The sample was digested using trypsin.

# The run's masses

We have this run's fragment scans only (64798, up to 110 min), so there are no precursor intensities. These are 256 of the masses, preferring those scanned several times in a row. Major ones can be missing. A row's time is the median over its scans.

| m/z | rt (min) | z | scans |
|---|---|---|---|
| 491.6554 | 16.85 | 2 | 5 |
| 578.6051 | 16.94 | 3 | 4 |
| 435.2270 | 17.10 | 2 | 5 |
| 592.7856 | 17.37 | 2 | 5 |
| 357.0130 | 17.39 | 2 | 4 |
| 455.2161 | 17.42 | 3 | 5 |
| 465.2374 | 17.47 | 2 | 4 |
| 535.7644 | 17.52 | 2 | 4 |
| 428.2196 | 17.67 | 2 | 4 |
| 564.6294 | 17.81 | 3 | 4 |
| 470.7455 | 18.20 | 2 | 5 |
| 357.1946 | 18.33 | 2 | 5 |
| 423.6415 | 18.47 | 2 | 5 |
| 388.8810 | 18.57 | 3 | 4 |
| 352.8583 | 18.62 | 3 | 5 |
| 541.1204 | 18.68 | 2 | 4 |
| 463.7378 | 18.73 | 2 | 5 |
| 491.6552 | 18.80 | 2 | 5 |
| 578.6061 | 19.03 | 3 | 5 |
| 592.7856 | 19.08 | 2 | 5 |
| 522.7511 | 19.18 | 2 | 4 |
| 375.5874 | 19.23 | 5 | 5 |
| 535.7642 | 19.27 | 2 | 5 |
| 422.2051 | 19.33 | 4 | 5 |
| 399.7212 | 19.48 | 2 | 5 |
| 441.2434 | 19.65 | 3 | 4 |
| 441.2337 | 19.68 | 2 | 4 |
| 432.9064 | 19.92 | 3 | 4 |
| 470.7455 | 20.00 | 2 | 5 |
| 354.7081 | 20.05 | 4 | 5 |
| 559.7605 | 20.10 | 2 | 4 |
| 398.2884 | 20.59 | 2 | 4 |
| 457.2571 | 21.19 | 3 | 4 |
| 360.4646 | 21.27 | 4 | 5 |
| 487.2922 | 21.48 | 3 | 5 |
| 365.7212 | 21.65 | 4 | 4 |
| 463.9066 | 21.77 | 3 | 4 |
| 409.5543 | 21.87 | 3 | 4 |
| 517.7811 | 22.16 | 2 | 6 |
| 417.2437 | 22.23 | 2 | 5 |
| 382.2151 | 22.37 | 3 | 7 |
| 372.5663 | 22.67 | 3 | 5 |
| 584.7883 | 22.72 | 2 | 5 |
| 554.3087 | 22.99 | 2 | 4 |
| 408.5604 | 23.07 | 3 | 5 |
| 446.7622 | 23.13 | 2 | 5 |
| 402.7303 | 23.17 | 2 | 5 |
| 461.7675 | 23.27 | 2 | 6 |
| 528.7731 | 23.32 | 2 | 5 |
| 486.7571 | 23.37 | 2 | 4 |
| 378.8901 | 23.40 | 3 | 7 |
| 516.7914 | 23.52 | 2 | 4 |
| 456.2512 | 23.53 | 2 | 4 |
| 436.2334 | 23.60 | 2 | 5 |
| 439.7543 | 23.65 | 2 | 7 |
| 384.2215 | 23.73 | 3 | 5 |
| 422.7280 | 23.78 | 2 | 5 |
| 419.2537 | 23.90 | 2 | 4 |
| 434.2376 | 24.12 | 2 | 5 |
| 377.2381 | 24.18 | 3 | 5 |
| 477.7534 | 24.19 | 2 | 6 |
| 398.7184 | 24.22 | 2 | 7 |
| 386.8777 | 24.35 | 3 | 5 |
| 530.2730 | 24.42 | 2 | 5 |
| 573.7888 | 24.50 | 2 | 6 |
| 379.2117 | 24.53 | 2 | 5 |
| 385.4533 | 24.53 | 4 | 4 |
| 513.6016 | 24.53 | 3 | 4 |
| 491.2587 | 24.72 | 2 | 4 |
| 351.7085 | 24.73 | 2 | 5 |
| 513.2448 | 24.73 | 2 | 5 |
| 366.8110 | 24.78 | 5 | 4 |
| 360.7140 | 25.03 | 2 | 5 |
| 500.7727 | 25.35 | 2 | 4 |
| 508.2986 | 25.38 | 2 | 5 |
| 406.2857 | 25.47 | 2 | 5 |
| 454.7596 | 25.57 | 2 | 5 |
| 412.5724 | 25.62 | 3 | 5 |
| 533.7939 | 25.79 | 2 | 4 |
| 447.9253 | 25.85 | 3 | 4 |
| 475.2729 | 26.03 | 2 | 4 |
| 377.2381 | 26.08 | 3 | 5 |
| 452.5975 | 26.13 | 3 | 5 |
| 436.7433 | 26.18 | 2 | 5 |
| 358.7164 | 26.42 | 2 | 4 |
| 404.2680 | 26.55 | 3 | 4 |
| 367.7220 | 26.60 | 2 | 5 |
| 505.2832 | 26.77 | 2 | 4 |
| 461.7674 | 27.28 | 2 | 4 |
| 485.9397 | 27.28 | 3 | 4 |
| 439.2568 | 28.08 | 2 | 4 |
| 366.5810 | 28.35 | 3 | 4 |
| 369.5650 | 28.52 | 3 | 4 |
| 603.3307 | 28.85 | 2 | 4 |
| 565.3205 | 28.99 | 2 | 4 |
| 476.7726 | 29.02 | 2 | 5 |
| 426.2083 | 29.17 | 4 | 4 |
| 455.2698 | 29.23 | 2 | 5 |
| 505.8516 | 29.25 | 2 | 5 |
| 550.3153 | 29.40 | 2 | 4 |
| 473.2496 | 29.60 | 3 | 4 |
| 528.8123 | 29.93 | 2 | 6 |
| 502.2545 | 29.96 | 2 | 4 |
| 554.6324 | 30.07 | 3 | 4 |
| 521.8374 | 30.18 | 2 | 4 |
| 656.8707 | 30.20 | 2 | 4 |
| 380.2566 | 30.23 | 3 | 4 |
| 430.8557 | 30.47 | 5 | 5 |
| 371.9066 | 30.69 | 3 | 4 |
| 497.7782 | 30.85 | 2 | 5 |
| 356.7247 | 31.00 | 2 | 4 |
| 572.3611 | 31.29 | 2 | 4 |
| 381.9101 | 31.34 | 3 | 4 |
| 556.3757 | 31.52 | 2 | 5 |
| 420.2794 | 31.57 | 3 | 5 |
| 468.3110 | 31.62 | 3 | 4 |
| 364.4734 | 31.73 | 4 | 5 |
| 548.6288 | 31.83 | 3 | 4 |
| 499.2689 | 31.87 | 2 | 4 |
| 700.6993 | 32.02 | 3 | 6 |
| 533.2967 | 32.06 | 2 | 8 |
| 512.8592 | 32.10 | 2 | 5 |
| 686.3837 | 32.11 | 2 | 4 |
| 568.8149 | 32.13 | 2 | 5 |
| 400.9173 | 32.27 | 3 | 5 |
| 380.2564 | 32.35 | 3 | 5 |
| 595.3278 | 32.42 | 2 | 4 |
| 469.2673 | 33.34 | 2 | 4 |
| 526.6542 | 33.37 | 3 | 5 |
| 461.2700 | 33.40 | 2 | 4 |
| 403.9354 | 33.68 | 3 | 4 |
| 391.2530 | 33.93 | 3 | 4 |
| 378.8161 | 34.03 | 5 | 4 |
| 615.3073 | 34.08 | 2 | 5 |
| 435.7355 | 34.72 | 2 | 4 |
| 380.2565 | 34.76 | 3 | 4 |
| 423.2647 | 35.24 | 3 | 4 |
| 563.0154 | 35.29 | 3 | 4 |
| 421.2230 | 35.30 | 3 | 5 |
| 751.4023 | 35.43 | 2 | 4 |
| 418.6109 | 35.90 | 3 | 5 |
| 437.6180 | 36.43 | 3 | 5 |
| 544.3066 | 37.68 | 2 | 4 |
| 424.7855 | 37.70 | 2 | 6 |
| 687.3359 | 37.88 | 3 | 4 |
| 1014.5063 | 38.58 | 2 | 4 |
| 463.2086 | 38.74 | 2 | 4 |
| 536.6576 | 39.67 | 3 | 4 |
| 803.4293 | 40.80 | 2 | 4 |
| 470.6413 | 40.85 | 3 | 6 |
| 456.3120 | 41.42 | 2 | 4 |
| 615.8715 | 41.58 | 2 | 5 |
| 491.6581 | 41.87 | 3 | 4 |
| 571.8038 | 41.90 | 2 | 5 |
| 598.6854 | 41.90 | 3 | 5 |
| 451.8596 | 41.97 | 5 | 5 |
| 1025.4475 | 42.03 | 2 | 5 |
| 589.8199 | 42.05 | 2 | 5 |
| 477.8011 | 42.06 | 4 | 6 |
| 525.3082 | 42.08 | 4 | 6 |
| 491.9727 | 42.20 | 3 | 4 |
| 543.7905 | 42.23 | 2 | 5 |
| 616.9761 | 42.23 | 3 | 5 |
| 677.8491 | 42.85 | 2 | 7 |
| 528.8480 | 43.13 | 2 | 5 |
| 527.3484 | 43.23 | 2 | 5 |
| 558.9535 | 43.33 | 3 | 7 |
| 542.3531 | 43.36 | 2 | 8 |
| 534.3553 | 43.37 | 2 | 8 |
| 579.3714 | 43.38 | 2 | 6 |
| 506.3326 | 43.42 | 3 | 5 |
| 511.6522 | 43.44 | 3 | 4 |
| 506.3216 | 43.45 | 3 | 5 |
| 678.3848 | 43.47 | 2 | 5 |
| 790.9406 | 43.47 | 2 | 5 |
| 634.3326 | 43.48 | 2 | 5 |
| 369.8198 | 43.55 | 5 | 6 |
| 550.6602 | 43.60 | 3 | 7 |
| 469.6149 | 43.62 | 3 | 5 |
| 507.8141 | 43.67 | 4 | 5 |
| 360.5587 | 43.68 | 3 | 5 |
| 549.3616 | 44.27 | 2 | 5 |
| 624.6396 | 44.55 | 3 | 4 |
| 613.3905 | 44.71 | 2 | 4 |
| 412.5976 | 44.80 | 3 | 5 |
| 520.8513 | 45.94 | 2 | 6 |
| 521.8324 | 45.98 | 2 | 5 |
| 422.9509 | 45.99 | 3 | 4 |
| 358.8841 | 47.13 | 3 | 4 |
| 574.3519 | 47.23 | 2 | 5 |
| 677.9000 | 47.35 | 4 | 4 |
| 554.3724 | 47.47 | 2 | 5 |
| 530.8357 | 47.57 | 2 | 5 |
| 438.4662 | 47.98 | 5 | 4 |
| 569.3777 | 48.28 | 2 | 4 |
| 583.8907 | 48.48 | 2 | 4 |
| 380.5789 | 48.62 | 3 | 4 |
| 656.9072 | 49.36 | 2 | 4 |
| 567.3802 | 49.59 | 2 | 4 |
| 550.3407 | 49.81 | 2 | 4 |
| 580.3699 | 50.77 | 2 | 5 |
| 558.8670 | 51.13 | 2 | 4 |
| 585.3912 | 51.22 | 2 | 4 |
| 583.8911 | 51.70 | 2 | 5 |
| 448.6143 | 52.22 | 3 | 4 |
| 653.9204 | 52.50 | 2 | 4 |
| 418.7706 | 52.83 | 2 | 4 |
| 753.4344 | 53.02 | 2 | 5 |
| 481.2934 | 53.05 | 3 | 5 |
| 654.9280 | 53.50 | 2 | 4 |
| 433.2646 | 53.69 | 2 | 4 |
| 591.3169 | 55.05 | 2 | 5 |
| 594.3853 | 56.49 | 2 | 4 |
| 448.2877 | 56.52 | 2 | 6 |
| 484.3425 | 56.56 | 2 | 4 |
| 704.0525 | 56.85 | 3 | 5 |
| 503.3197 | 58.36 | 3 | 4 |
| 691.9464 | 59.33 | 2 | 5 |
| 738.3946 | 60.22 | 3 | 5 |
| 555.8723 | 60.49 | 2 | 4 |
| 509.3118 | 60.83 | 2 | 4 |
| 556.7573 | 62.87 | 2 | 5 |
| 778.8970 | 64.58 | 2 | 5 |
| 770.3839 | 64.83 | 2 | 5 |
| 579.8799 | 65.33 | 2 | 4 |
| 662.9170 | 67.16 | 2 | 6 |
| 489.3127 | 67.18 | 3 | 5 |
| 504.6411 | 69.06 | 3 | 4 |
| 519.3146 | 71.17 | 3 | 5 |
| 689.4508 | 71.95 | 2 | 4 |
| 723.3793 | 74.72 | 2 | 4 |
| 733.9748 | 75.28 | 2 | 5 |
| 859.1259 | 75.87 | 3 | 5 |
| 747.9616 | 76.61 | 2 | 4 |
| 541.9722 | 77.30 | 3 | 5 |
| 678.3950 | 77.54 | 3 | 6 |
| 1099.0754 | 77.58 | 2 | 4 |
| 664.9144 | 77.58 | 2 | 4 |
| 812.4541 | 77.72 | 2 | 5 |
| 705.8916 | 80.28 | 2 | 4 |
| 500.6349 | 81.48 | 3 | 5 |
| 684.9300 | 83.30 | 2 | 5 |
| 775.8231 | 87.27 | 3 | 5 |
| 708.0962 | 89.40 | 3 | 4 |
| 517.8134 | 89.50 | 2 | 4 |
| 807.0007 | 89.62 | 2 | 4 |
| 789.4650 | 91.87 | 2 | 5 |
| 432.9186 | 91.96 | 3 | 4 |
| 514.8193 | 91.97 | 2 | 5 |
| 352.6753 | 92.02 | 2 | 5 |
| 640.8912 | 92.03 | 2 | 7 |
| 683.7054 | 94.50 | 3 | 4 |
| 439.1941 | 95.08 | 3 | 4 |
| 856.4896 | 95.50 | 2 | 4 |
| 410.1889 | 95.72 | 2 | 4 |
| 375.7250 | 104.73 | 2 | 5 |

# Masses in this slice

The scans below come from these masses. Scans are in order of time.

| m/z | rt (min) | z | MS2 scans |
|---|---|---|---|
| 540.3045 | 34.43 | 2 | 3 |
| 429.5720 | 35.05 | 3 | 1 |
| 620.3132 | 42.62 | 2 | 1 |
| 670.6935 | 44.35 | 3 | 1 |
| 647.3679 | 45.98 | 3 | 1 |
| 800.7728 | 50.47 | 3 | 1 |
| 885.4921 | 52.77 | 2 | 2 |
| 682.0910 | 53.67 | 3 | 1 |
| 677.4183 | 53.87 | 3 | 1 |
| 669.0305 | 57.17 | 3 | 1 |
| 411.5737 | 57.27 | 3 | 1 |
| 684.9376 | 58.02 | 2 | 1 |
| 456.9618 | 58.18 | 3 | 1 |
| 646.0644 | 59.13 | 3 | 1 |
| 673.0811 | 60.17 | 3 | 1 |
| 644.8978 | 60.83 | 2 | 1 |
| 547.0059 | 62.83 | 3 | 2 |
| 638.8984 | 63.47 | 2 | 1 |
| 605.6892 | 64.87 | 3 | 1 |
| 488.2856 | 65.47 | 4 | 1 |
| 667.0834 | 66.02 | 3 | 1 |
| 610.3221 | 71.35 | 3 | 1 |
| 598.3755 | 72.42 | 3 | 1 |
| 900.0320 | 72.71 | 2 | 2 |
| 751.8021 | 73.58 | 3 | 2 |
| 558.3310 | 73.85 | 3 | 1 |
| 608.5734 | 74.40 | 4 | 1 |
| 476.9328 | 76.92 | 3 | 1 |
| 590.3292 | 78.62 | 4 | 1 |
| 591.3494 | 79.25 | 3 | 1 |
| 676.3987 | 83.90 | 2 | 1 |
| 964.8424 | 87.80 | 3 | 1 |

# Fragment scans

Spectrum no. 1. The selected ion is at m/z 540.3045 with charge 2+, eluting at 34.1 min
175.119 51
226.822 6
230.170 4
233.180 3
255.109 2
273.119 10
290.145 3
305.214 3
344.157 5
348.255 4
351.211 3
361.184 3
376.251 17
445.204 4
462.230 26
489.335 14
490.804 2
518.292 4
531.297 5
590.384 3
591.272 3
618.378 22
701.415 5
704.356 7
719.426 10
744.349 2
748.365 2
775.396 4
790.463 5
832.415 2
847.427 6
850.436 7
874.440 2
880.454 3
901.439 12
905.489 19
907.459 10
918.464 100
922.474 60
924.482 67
Labelled peaks:
175.12 → y_1
273.12 → y_2-NH3
290.15 → y_2
305.21 → intact tag
344.16 → y_3-NH3
348.26 → a_1
361.18 → y_3
376.25 → b_1
445.20 → y_4-NH3
462.23 → y_4
489.34 → b_2
531.30 → precursor-H2O++
590.38 → a_3
591.27 → y_5
618.38 → b_3
701.42 → b_4-H2O
704.36 → y_6
719.43 → b_4
790.46 → b_5
905.49 → b_6
Putative peptide: [TMTpro]-AIETADR, 95%

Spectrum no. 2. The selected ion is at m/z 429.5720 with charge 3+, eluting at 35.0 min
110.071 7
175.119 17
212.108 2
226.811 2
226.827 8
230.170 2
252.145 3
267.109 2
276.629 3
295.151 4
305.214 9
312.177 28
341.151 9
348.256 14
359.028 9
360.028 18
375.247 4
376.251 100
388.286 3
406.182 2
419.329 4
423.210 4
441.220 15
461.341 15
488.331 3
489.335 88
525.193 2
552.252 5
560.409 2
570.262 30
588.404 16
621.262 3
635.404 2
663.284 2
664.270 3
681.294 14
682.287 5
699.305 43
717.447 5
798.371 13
Labelled peaks:
110.07 → H immonium
175.12 → y_1
212.11 → y_3-H2O++
267.11 → int(EH)
276.63 → y_4-H2O++
295.15 → y_2-NH3
305.21 → intact tag
312.18 → y_2
341.15 → y_5-H2O++
348.26 → a_1
376.25 → b_1
423.21 → y_3-H2O
441.22 → y_3
461.34 → a_2
489.34 → b_2
525.19 → int(EEEH)
552.25 → y_4-H2O
560.41 → a_3
570.26 → y_4
588.40 → b_3
681.29 → y_5-H2O
699.31 → y_5
717.45 → b_4
798.37 → y_6
Putative peptide: [TMTpro]-AIVEEEHR, 99%

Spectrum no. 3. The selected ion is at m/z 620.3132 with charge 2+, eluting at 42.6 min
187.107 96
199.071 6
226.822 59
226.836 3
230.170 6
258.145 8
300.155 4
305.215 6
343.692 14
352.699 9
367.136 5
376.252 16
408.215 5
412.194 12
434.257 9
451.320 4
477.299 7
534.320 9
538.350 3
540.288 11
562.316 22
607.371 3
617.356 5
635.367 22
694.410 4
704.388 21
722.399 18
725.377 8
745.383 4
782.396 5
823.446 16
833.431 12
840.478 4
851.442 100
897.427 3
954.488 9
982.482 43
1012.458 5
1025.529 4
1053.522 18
Labelled peaks:
187.11 → y_2
258.15 → y_3
305.22 → intact tag
376.25 → b_1
477.30 → b_2
534.32 → b_3
607.37 → a_4
617.36 → b_4-H2O
635.37 → b_4
704.39 → b_5-H2O
722.40 → b_5
823.45 → a_6
833.43 → b_6-H2O
851.44 → b_6
954.49 → a_7
982.48 → b_7
1025.53 → a_8
1053.52 → b_8
Putative peptide: [TMTpro]-ATGTSEMAPA, 99%

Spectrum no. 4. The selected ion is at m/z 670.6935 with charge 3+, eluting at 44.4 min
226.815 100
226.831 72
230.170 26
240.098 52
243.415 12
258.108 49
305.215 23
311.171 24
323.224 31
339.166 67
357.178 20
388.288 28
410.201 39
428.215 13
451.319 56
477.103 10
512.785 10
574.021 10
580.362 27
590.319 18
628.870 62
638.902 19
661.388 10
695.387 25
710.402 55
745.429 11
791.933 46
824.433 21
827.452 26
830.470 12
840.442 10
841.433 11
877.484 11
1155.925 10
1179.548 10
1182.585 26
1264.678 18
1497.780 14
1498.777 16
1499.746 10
Labelled peaks:
240.10 → b_2-H2O
258.11 → b_2
305.22 → intact tag
339.17 → b_3-H2O
357.18 → b_3
410.20 → b_4-H2O
428.22 → b_4
451.32 → y_1
580.36 → y_2
628.87 → y_5++
695.39 → y_3
710.40 → y_6++
791.93 → y_7++
824.43 → y_4
827.45 → y_8++
830.47 → int(AYYK[TMTpro])
840.44 → int(YK[TMTpro]ED)
Putative peptide: EQVAYYK[TMTpro]EDEK[TMTpro], 99%

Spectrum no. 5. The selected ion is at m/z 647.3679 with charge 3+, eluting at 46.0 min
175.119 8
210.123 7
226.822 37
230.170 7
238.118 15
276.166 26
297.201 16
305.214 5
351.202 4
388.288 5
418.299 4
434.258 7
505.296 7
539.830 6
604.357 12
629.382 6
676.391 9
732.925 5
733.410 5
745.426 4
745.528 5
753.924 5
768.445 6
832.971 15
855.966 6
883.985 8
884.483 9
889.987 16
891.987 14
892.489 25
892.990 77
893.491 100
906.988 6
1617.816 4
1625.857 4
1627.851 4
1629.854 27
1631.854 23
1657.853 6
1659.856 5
Labelled peaks:
175.12 → y_1
276.17 → y_2
305.21 → intact tag
434.26 → b_1
505.30 → b_2
539.83 → y_7++
604.36 → b_3
676.39 → b_7++
732.93 → b_8++
733.41 → b_4
745.43 → y_11-NH3++
753.92 → y_11++
768.45 → b_9++
832.97 → b_10++
Putative peptide: [TMTpro]-EAVEEGK[TMTpro]IAETR, 99%

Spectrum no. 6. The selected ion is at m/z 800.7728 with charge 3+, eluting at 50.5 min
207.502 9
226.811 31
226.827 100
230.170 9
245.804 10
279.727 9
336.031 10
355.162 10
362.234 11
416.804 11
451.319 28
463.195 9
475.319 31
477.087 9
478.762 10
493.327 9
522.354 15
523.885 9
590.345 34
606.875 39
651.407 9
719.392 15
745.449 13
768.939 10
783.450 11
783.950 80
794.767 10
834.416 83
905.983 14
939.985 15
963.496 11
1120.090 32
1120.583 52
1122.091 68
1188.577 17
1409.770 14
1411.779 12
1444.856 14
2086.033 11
Labelled peaks:
355.16 → int(DPAA)
362.23 → b_1
451.32 → y_1
475.32 → b_2
522.35 → y_2
590.35 → b_3
606.88 → y_5++
651.41 → y_3
719.39 → b_4
783.95 → y_9++
794.77 → precursor-H2O+++
834.42 → b_5
905.98 → y_11++
939.99 → b_12++
963.50 → y_12++
1188.58 → b_9
Putative peptide: [TMTpro]-GLN[Deamidated]EDPAADEK[TMTpro]EAK[TMTpro], 99%

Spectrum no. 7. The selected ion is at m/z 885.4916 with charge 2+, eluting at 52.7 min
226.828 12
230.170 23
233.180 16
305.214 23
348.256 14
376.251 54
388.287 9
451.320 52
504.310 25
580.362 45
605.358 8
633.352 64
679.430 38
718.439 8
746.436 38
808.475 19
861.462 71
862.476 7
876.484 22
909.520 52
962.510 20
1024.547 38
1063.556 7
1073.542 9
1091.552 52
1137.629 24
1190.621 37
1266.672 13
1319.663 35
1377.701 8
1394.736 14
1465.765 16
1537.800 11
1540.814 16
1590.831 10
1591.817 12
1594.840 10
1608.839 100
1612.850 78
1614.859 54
Labelled peaks:
305.21 → intact tag
348.26 → a_1
376.25 → b_1
451.32 → y_1
504.31 → b_2
580.36 → y_2
605.36 → a_3
633.35 → b_3
679.43 → y_3
718.44 → a_4
746.44 → b_4
808.48 → y_4
861.46 → b_5
876.48 → precursor-H2O++
909.52 → y_5
962.51 → b_6
1024.55 → y_6
1063.56 → a_7
1073.54 → b_7-H2O
1091.55 → b_7
1137.63 → y_7
1190.62 → b_8
1266.67 → y_8
1319.66 → b_9
1377.70 → y_9-NH3
1394.74 → y_9
Putative peptide: [TMTpro]-AQEIDTEVEK[TMTpro], 99%

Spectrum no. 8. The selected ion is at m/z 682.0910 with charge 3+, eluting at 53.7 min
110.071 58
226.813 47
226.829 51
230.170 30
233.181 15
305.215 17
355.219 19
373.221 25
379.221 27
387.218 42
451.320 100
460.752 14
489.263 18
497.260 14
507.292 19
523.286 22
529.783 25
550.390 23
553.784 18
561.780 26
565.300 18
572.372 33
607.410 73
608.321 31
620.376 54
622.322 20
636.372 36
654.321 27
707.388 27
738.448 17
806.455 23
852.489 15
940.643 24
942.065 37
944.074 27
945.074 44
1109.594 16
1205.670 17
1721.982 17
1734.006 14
Labelled peaks:
305.22 → intact tag
451.32 → y_1
608.32 → b_3
707.39 → b_4
806.46 → b_5
940.64 → y_3
Putative peptide: [TMTpro]-STDVVAQVGK[TMTpro]K[TMTpro], 99%

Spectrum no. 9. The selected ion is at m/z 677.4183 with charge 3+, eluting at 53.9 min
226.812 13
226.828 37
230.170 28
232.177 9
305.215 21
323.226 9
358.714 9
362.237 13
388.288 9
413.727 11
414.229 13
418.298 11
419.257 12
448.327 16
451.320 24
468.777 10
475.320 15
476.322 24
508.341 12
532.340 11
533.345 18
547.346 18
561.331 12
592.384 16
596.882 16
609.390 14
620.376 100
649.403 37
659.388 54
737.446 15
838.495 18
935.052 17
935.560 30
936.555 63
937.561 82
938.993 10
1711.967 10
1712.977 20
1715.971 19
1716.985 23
Labelled peaks:
305.22 → intact tag
419.26 → b_1
451.32 → y_1
508.34 → y_2
532.34 → b_2
547.35 → b_4++
596.88 → b_5++
609.39 → y_3
737.45 → y_5
838.50 → y_6
937.56 → y_7
Putative peptide: [TMTpro]-NIK[TMTpro]EVTGATGK[TMTpro], 99%

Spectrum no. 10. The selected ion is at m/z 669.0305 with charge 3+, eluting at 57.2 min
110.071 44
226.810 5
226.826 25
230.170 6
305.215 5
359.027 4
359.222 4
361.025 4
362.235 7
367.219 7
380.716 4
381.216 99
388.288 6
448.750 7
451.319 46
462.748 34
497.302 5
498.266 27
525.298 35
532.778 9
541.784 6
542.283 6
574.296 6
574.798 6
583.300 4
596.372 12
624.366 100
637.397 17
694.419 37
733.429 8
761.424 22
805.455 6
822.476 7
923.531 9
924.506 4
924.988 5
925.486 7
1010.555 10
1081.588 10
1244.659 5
Labelled peaks:
110.07 → H immonium
305.22 → intact tag
362.24 → b_1
381.22 → b_4++
451.32 → y_1
462.75 → b_5++
497.30 → a_2
498.27 → b_6++
525.30 → b_2
532.78 → b_7-H2O++
541.78 → b_7++
542.28 → b_7++ isotope
583.30 → b_8-H2O++
596.37 → a_3
624.37 → b_3
637.40 → y_2
694.42 → y_3
733.43 → a_4
761.42 → b_4
805.46 → y_4-NH3
822.48 → y_4
923.53 → y_5
1010.56 → y_6
1081.59 → y_7
1244.66 → y_8
Putative peptide: [TMTpro]-GYVHYASTQGWK[TMTpro], 99%

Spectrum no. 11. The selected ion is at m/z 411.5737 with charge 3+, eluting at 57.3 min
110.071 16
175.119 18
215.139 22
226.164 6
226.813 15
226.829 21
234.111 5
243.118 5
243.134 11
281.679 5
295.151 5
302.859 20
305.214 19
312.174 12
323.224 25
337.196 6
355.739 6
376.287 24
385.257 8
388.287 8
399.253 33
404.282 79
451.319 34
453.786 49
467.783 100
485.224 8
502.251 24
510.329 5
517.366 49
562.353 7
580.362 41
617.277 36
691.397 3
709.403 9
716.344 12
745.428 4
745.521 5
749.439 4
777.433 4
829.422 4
Labelled peaks:
110.07 → H immonium
175.12 → y_1
243.12 → y_3-NH3++
295.15 → y_2-NH3
305.21 → intact tag
312.17 → y_2
376.29 → a_1
404.28 → b_1
485.22 → y_3-NH3
502.25 → y_3
517.37 → b_2
617.28 → y_4
716.34 → y_5
829.42 → y_6
Putative peptide: [TMTpro]-VLVDW[Trp->Kynurenin]HR, 90%

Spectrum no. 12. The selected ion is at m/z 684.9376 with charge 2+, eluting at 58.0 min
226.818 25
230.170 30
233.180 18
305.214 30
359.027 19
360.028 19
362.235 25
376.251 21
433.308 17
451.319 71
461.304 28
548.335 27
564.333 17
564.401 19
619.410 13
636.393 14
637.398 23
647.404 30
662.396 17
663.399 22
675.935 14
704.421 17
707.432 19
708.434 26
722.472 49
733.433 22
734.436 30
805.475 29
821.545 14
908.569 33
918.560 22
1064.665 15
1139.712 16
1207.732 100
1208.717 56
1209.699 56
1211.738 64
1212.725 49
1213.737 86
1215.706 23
Labelled peaks:
305.21 → intact tag
362.24 → b_1
433.31 → a_2
451.32 → y_1
461.30 → b_2
548.34 → b_3
564.40 → y_2
619.41 → a_4
647.40 → b_4
675.94 → precursor-H2O++
704.42 → b_5
722.47 → y_4
805.48 → b_6
821.55 → y_5
908.57 → y_6
918.56 → b_7
Putative peptide: [TMTpro]-GVSVGTLK[TMTpro], 99%
Another precursor seems to contribute: [TMTpro]-ASTVAWK[TMTpro] (2+), giving b_3 564.33, y_2 637.40, b_4 663.40, y_3 708.43, b_5 734.44

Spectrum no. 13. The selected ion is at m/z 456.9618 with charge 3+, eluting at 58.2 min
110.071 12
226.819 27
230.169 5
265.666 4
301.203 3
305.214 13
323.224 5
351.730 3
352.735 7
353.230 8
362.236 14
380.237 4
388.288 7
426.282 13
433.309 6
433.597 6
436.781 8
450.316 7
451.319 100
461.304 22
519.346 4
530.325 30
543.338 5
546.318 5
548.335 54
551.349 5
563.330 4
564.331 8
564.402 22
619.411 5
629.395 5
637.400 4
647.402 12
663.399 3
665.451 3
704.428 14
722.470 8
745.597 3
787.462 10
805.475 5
The same neutral mass as scan 12, at another charge and at about the same time. The peaks in common include scan 12's b_2, b_3, b_4, b_5, b_6, y_1, y_2 and y_4.
Labelled peaks:
305.21 → intact tag
352.74 → y_4-H2O++
353.23 → y_4-NH3++
362.24 → b_1
433.31 → a_2
451.32 → y_1
461.30 → b_2
530.33 → b_3-H2O
548.34 → b_3
564.40 → y_2
619.41 → a_4
629.40 → b_4-H2O
647.40 → b_4
665.45 → y_3
704.43 → b_5
722.47 → y_4
787.46 → b_6-H2O
805.48 → b_6
Putative peptide: [TMTpro]-GVSVGTLK[TMTpro], 99%

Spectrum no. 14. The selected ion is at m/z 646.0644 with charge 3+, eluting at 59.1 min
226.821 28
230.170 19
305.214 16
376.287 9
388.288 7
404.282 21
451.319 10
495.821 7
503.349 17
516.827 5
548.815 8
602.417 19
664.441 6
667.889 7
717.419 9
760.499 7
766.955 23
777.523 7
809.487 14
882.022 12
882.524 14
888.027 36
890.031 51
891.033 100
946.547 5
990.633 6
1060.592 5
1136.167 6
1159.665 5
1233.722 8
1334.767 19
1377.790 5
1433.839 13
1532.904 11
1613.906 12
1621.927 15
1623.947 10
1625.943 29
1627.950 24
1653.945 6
Labelled peaks:
305.21 → intact tag
376.29 → a_1
404.28 → b_1
495.82 → y_6++
503.35 → b_2
602.42 → b_3
664.44 → y_3
667.89 → y_9++
717.42 → y_10++
760.50 → y_4-NH3
766.96 → y_11++
777.52 → y_4
946.55 → b_6
990.63 → y_6
1060.59 → b_7
1159.67 → b_8
1233.72 → y_8
1334.77 → y_9
1433.84 → y_10
1532.90 → y_11
Putative peptide: [TMTpro]-VVVTNENVLGK[TMTpro]R, 99%

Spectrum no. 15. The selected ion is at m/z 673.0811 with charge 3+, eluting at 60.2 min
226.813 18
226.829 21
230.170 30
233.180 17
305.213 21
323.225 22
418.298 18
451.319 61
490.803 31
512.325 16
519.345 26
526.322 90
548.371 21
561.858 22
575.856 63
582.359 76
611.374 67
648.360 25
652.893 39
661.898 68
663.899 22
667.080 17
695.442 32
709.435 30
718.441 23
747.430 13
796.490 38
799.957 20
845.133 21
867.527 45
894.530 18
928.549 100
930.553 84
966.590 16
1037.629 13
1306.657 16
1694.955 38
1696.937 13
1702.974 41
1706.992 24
Labelled peaks:
305.21 → intact tag
451.32 → y_1
490.80 → b_3++
526.32 → b_4++
575.86 → b_5++
582.36 → y_2
611.37 → b_6++
652.89 → b_7-H2O++
661.90 → b_7++
667.08 → precursor-H2O+++
695.44 → y_3
709.44 → b_8-H2O++
718.44 → b_8++
796.49 → y_4
867.53 → y_5
966.59 → y_6
1037.63 → y_7
Putative peptide: [TMTpro]-NK[TMTpro]EAVATIMK[TMTpro], 99%

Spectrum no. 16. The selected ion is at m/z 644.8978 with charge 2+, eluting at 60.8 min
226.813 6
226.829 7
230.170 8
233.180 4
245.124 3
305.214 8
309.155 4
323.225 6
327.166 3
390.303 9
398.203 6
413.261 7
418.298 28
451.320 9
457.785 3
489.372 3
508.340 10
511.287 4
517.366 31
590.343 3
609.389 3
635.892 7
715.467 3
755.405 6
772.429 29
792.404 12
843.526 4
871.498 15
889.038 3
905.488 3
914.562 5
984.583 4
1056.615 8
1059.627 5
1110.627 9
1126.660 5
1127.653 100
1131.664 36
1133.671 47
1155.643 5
Labelled peaks:
245.12 → y_2-NH3
305.21 → intact tag
309.16 → int(PTQ-H2O)
327.17 → int(PTQ)
390.30 → a_1
398.20 → int(PTQA)
418.30 → b_1
489.37 → a_2
511.29 → int(PTQAL)
517.37 → b_2
635.89 → precursor-H2O++
715.47 → b_4
755.41 → y_7-NH3
772.43 → y_7
843.53 → b_5
871.50 → y_8
914.56 → b_6
Putative peptide: [TMTpro]-LVPTQALSR, 99%

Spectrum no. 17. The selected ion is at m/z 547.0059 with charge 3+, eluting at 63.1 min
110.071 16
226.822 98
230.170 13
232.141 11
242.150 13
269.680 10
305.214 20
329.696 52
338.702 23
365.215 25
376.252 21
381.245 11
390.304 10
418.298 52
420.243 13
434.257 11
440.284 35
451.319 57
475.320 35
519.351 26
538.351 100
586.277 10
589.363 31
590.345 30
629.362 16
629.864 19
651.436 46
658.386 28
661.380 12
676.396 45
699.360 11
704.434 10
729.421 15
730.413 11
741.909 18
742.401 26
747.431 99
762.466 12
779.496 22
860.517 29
Labelled peaks:
242.15 → int(LQ)
269.68 → y_2++
305.21 → intact tag
376.25 → b_1
381.25 → y_4-H2O++
451.32 → y_1
475.32 → b_2
538.35 → y_2
589.36 → b_3
651.44 → y_3
658.39 → b_4-H2O
676.40 → b_4
729.42 → b_5-H2O
730.41 → b_5-NH3
747.43 → b_5
762.47 → y_4-NH3
779.50 → y_4
860.52 → b_6
Putative peptide: [TMTpro]-AVNSALQLSK[TMTpro], 99%

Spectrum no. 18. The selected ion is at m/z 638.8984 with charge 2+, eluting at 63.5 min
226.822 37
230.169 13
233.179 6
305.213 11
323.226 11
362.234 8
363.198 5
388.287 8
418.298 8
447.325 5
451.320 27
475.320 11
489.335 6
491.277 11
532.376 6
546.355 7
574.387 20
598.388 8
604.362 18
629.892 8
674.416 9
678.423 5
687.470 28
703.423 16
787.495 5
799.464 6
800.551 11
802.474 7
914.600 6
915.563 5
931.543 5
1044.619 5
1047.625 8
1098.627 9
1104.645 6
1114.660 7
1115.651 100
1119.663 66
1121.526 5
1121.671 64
Labelled peaks:
305.21 → intact tag
362.23 → b_1
363.20 → y_3
447.33 → a_2
475.32 → b_2
574.39 → b_3
629.89 → precursor-H2O++
687.47 → b_4
800.55 → b_5
802.47 → y_7
914.60 → b_6
915.56 → y_8
Putative peptide: [TMTpro]-GIVLINTSR, 99%

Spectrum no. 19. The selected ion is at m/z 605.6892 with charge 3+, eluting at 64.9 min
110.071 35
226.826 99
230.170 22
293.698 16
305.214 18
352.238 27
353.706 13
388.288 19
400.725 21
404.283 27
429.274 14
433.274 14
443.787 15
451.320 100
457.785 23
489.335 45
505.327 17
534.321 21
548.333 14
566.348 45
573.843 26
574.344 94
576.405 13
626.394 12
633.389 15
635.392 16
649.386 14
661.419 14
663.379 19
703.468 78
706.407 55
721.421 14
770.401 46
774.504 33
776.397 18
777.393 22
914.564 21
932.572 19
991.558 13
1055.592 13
Labelled peaks:
305.21 → intact tag
404.28 → b_1
451.32 → y_1
505.33 → b_2
548.33 → y_2-H2O
566.35 → y_2
576.41 → a_3
649.39 → y_3-CH4SO
703.47 → b_4
706.41 → y_4-CH4SO
770.40 → y_4
774.50 → b_5
914.56 → b_7-H2O
932.57 → b_7
Putative peptide: [TMTpro]-VTVVATGIGM[Oxidation]DK[TMTpro], 99%

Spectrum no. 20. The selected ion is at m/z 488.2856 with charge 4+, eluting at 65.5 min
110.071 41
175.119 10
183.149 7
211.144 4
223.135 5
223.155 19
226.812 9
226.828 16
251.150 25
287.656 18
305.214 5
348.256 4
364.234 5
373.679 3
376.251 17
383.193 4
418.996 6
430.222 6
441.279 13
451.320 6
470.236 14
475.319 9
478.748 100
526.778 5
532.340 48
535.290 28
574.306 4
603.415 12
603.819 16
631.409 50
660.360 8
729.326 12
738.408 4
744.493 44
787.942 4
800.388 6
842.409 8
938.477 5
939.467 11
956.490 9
Labelled peaks:
110.07 → H immonium
175.12 → y_1
183.15 → int(LP-CO)
211.14 → int(LP)
223.14 → y_3++
223.16 → int(LH-CO)
251.15 → int(LH)
287.66 → y_4++
305.21 → intact tag
348.26 → a_1
364.23 → int(LHL)
373.68 → y_6++
376.25 → b_1
383.19 → int(PLGD)
430.22 → y_7++
441.28 → b_6++
470.24 → y_8-NH3++
475.32 → b_2
478.75 → y_8++
526.78 → y_9-NH3++
532.34 → b_3
535.29 → y_9++
574.31 → y_4
603.42 → a_4
603.82 → y_10++
631.41 → b_4
660.36 → y_11++
729.33 → y_6-NH3
738.41 → y_13++
744.49 → b_5
787.94 → y_14++
842.41 → y_7-NH3
938.48 → y_8-H2O
939.47 → y_8-NH3
956.49 → y_8
Putative peptide: [TMTpro]-AVGVLHLPLGDENRR, 99%

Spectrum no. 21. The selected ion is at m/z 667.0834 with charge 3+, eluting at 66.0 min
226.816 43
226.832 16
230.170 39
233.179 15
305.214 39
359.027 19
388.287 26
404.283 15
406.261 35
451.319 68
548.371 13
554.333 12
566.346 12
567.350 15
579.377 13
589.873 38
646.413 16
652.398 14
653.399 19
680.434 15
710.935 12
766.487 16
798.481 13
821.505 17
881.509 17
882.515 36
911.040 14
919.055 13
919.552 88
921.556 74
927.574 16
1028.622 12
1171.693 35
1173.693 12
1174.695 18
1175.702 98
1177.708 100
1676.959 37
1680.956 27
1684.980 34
Labelled peaks:
305.21 → intact tag
404.28 → b_1
451.32 → y_1
579.38 → y_2
589.87 → b_5++
646.41 → b_6++
710.94 → b_7++
798.48 → y_8++
821.51 → y_4
Putative peptide: [TMTpro]-VNLK[TMTpro]DLEQK[TMTpro], 99%

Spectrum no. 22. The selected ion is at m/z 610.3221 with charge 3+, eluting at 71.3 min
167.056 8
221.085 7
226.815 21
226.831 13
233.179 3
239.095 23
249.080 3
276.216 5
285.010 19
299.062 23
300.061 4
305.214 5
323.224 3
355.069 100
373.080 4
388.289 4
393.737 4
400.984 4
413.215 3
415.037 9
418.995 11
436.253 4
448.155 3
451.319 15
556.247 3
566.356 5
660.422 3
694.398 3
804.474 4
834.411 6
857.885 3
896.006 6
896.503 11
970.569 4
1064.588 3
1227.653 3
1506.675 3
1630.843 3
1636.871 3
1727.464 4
Labelled peaks: no assignments
Putative peptide: unidentified

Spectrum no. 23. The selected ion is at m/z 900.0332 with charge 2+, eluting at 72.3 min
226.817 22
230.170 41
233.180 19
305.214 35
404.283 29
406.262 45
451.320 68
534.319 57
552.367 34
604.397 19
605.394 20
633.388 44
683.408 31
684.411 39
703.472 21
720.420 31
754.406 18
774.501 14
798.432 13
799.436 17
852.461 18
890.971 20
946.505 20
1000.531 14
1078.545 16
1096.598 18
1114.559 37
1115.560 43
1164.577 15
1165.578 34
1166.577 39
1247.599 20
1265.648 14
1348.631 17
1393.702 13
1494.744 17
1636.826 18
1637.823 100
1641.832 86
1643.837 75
Compared with scan 19, the neutral mass is about 15.99 Da lighter. Shared peaks include scan 19's b_1, b_4, b_5 and y_1. Moved by the same mass: that scan's y_4 to 754.41.
Labelled peaks:
305.21 → intact tag
404.28 → b_1
451.32 → y_1
604.40 → b_3
703.47 → b_4
754.41 → y_4
774.50 → b_5
1096.60 → y_8
Putative peptide: [TMTpro]-VTVVATGIGMDK[TMTpro], 90%
Another precursor seems to contribute: [TMTpro]-TQVSMFDMTK[TMTpro] (2+), giving b_2 534.32, y_2 552.37, b_3 633.39, y_3 683.41, b_4 720.42, y_4 798.43

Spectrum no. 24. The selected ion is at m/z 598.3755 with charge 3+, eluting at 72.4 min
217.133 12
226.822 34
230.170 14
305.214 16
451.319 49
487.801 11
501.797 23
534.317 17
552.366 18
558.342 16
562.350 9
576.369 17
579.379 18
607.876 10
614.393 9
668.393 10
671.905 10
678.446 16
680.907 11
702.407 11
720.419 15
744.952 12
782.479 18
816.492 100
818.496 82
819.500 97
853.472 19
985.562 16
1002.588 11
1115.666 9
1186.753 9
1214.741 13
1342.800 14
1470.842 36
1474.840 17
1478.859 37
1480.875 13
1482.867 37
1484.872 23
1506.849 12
Labelled peaks:
305.21 → intact tag
451.32 → y_1
501.80 → b_6++
558.34 → b_7++
562.35 → y_2-NH3
579.38 → y_2
607.88 → b_8++
614.39 → b_3-NH3
671.91 → b_9++
678.45 → y_3
985.56 → b_6-NH3
1002.59 → b_6
1115.67 → b_7
1186.75 → a_8
1214.74 → b_8
1342.80 → b_9
Putative peptide: [TMTpro]-LGRLEEIVQK[TMTpro], 90%

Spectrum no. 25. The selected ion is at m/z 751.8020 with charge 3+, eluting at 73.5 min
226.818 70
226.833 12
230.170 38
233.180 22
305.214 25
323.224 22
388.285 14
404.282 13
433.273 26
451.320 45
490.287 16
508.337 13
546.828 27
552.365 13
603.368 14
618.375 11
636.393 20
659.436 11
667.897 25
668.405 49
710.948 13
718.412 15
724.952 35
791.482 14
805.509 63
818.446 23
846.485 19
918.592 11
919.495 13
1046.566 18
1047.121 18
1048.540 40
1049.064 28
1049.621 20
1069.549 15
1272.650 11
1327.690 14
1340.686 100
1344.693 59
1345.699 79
Labelled peaks:
305.21 → intact tag
451.32 → y_1
552.37 → y_2
618.38 → b_3
668.41 → b_7++
724.95 → b_8++
805.51 → y_5
846.49 → b_5
918.59 → y_6
Putative peptide: [TMTpro]-Q[Deamidated]LALDGK[TMTpro]LPGVTK[TMTpro], 35%; or another sequence or form, 65%

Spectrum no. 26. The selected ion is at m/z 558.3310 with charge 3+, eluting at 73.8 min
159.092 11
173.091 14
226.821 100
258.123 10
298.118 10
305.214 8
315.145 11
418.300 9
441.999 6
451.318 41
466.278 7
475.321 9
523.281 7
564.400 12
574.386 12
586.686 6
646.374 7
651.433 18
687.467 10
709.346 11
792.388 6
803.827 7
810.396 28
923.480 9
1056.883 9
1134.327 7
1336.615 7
Labelled peaks:
305.21 → intact tag
451.32 → y_1
523.28 → b_2
564.40 → y_2
651.43 → y_3
709.35 → b_4
792.39 → b_5-H2O
810.40 → b_5
923.48 → b_6
Putative peptide: [TMTpro]-SMGETLVSLK[TMTpro], 99%

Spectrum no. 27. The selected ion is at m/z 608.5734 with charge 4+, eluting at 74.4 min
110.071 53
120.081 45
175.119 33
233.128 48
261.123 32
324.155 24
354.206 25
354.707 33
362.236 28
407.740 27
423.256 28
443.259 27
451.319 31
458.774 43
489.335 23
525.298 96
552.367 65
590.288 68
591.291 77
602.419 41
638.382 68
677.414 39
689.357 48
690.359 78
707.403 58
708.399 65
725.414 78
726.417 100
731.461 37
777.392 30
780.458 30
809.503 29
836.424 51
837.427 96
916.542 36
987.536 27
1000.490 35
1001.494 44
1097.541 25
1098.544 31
Labelled peaks:
110.07 → H immonium
120.08 → F immonium
175.12 → y_1
407.74 → b_5++
443.26 → b_6++
677.41 → b_4
690.36 → y_6
777.39 → y_7
Putative peptide: [TMTpro]-TVATHALSIFGDHSDVMAVR, 90%
Another precursor seems to contribute: [TMTpro]-GYLSPYFVTNAER (3+), giving b_2 525.30, y_5 590.29, b_3 638.38, y_6 689.36, b_4 725.41, y_7 836.42

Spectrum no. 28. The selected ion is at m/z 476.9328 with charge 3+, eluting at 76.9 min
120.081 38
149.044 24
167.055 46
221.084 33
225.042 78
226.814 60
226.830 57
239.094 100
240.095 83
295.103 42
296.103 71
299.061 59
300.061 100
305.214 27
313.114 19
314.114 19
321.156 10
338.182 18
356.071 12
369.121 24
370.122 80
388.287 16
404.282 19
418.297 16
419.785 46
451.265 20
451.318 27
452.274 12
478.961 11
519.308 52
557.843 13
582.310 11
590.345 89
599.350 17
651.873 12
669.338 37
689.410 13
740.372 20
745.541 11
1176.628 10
Labelled peaks:
305.21 → intact tag
321.16 → y_2-NH3
338.18 → y_2
404.28 → b_1
451.27 → y_3
519.31 → b_2
582.31 → y_4
590.35 → b_3
669.34 → y_5
689.41 → b_4
740.37 → y_6
Putative peptide: [TMTpro]-VDAVASMIYR, 99%

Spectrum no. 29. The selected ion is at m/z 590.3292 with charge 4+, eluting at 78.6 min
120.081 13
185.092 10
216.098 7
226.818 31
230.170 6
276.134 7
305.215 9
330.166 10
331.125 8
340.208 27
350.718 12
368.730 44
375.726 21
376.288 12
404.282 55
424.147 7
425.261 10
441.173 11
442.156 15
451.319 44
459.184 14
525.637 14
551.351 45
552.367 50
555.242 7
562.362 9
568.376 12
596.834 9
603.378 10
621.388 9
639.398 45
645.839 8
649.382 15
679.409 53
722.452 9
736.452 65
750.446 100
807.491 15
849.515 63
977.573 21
Labelled peaks:
120.08 → F immonium
185.09 → int(PS)
216.10 → int(NT)
276.13 → int(FQ)
305.22 → intact tag
330.17 → int(TDL)
331.13 → int(NTD)
368.73 → y_4++
376.29 → a_1
404.28 → b_1
451.32 → y_1
459.18 → int(QNTD)
551.35 → b_2
552.37 → y_2
621.39 → y_3-H2O
639.40 → y_3
679.41 → b_3
722.45 → a_4
736.45 → y_4
750.45 → b_4
807.49 → y_5
849.52 → b_5
977.57 → b_6
Putative peptide: [TMTpro]-VFQAVQNTDLMAPSTK[TMTpro], 99%

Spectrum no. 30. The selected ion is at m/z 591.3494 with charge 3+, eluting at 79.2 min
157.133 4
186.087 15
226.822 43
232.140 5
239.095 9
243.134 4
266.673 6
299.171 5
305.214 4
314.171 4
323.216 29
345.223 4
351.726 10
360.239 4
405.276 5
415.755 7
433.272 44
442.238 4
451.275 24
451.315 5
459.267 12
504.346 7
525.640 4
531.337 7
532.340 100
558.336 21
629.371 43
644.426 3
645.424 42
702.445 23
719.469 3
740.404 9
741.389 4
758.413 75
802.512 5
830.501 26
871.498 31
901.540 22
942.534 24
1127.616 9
Labelled peaks:
186.09 → int(GQ)
232.14 → y_2
243.13 → int(IE)
299.17 → int(LGQ)
305.21 → intact tag
314.17 → int(AIE)
345.22 → y_3
405.28 → a_1
433.27 → b_1
442.24 → y_4-NH3
459.27 → y_4
504.35 → a_2
532.34 → b_2
558.34 → y_5
629.37 → y_6
645.42 → b_3
702.45 → b_4
740.40 → y_7-H2O
741.39 → y_7-NH3
758.41 → y_7
802.51 → a_5
830.50 → b_5
871.50 → y_8
901.54 → b_6
942.53 → y_9
1127.62 → y_11
Putative peptide: [TMTpro]-QVLGQAIEAVNLGR, 99%

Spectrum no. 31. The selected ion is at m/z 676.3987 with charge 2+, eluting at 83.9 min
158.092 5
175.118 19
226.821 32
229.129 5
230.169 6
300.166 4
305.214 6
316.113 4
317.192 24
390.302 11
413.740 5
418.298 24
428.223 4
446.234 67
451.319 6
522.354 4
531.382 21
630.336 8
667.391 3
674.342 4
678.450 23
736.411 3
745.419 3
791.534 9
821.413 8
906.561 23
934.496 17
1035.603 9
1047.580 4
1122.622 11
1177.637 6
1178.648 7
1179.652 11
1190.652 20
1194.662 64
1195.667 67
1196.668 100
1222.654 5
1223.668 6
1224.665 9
Labelled peaks:
158.09 → y_1-NH3
175.12 → y_1
229.13 → y_2-NH3
300.17 → y_3-NH3
305.21 → intact tag
316.11 → int(DEA)
317.19 → y_3
390.30 → a_1
418.30 → b_1
428.22 → y_4-H2O
446.23 → y_4
531.38 → b_2
667.39 → precursor-H2O++
674.34 → y_6
678.45 → b_3
791.53 → b_4
821.41 → y_7
906.56 → b_5
934.50 → y_8
1035.60 → b_6
Putative peptide: [TMTpro]-LLFLDEAAR, 99%

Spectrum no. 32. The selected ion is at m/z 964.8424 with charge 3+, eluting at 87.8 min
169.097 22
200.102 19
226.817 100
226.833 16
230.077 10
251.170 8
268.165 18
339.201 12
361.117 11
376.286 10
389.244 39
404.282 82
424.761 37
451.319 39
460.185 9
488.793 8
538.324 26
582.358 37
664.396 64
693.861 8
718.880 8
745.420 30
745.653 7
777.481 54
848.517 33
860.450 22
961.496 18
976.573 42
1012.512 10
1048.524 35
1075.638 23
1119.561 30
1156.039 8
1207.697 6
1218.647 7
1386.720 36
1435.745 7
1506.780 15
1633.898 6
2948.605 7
Labelled peaks:
169.10 → int(AP)
200.10 → int(AQ)
230.08 → int(ND)
268.17 → int(PAV)
339.20 → int(APAV)
361.12 → int(MND)
376.29 → a_1
404.28 → b_1
451.32 → y_1
460.19 → int(VMND)
582.36 → y_2
664.40 → b_3
693.86 → y_10++
745.42 → y_3
777.48 → b_4
848.52 → b_5
860.45 → y_4
961.50 → y_5
976.57 → b_6
1048.52 → y_6
1075.64 → b_7
1119.56 → y_7
1386.72 → y_10
1435.75 → b_10
1506.78 → b_11
Putative peptide: [TMTpro]-VPYIAQVMNDAPAVASTDYMK[TMTpro], 99%

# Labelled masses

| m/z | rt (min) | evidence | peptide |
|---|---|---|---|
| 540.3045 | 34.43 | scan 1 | [TMTpro]-AIETADR |
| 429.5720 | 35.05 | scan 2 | [TMTpro]-AIVEEEHR |
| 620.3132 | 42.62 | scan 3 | [TMTpro]-ATGTSEMAPA |
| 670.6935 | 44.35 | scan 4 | EQVAYYK[TMTpro]EDEK[TMTpro] |
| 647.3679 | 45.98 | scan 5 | [TMTpro]-EAVEEGK[TMTpro]IAETR |
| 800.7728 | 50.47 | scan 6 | [TMTpro]-GLN[Deamidated]EDPAADEK[TMTpro]EAK[TMTpro] |
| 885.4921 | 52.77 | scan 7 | [TMTpro]-AQEIDTEVEK[TMTpro] |
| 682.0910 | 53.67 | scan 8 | [TMTpro]-STDVVAQVGK[TMTpro]K[TMTpro] |
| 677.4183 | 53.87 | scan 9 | [TMTpro]-NIK[TMTpro]EVTGATGK[TMTpro] |
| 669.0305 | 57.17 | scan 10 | [TMTpro]-GYVHYASTQGWK[TMTpro] |
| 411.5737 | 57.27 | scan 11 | [TMTpro]-VLVDW[Trp->Kynurenin]HR |
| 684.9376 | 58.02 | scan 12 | [TMTpro]-GVSVGTLK[TMTpro] |
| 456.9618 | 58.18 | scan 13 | [TMTpro]-GVSVGTLK[TMTpro] |
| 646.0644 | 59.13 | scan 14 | [TMTpro]-VVVTNENVLGK[TMTpro]R |
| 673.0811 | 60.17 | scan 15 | [TMTpro]-NK[TMTpro]EAVATIMK[TMTpro] |
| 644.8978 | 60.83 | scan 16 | [TMTpro]-LVPTQALSR |
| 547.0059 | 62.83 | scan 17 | [TMTpro]-AVNSALQLSK[TMTpro] |
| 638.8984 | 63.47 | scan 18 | [TMTpro]-GIVLINTSR |
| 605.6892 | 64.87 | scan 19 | [TMTpro]-VTVVATGIGM[Oxidation]DK[TMTpro] |
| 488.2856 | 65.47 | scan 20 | [TMTpro]-AVGVLHLPLGDENRR |
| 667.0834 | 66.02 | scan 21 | [TMTpro]-VNLK[TMTpro]DLEQK[TMTpro] |
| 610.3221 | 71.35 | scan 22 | not assigned |
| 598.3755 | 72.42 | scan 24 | [TMTpro]-LGRLEEIVQK[TMTpro] |
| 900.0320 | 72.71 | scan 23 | [TMTpro]-VTVVATGIGMDK[TMTpro] |
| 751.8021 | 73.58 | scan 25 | [TMTpro]-Q[Deamidated]LALDGK[TMTpro]LPGVTK[TMTpro] (only a guess) |
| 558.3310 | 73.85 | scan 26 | [TMTpro]-SMGETLVSLK[TMTpro] |
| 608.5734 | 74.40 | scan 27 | [TMTpro]-TVATHALSIFGDHSDVMAVR |
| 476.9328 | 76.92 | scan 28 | [TMTpro]-VDAVASMIYR |
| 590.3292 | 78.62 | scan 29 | [TMTpro]-VFQAVQNTDLMAPSTK[TMTpro] |
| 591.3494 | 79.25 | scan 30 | [TMTpro]-QVLGQAIEAVNLGR |
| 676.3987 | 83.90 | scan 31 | [TMTpro]-LLFLDEAAR |
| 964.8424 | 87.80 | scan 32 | [TMTpro]-VPYIAQVMNDAPAVASTDYMK[TMTpro] |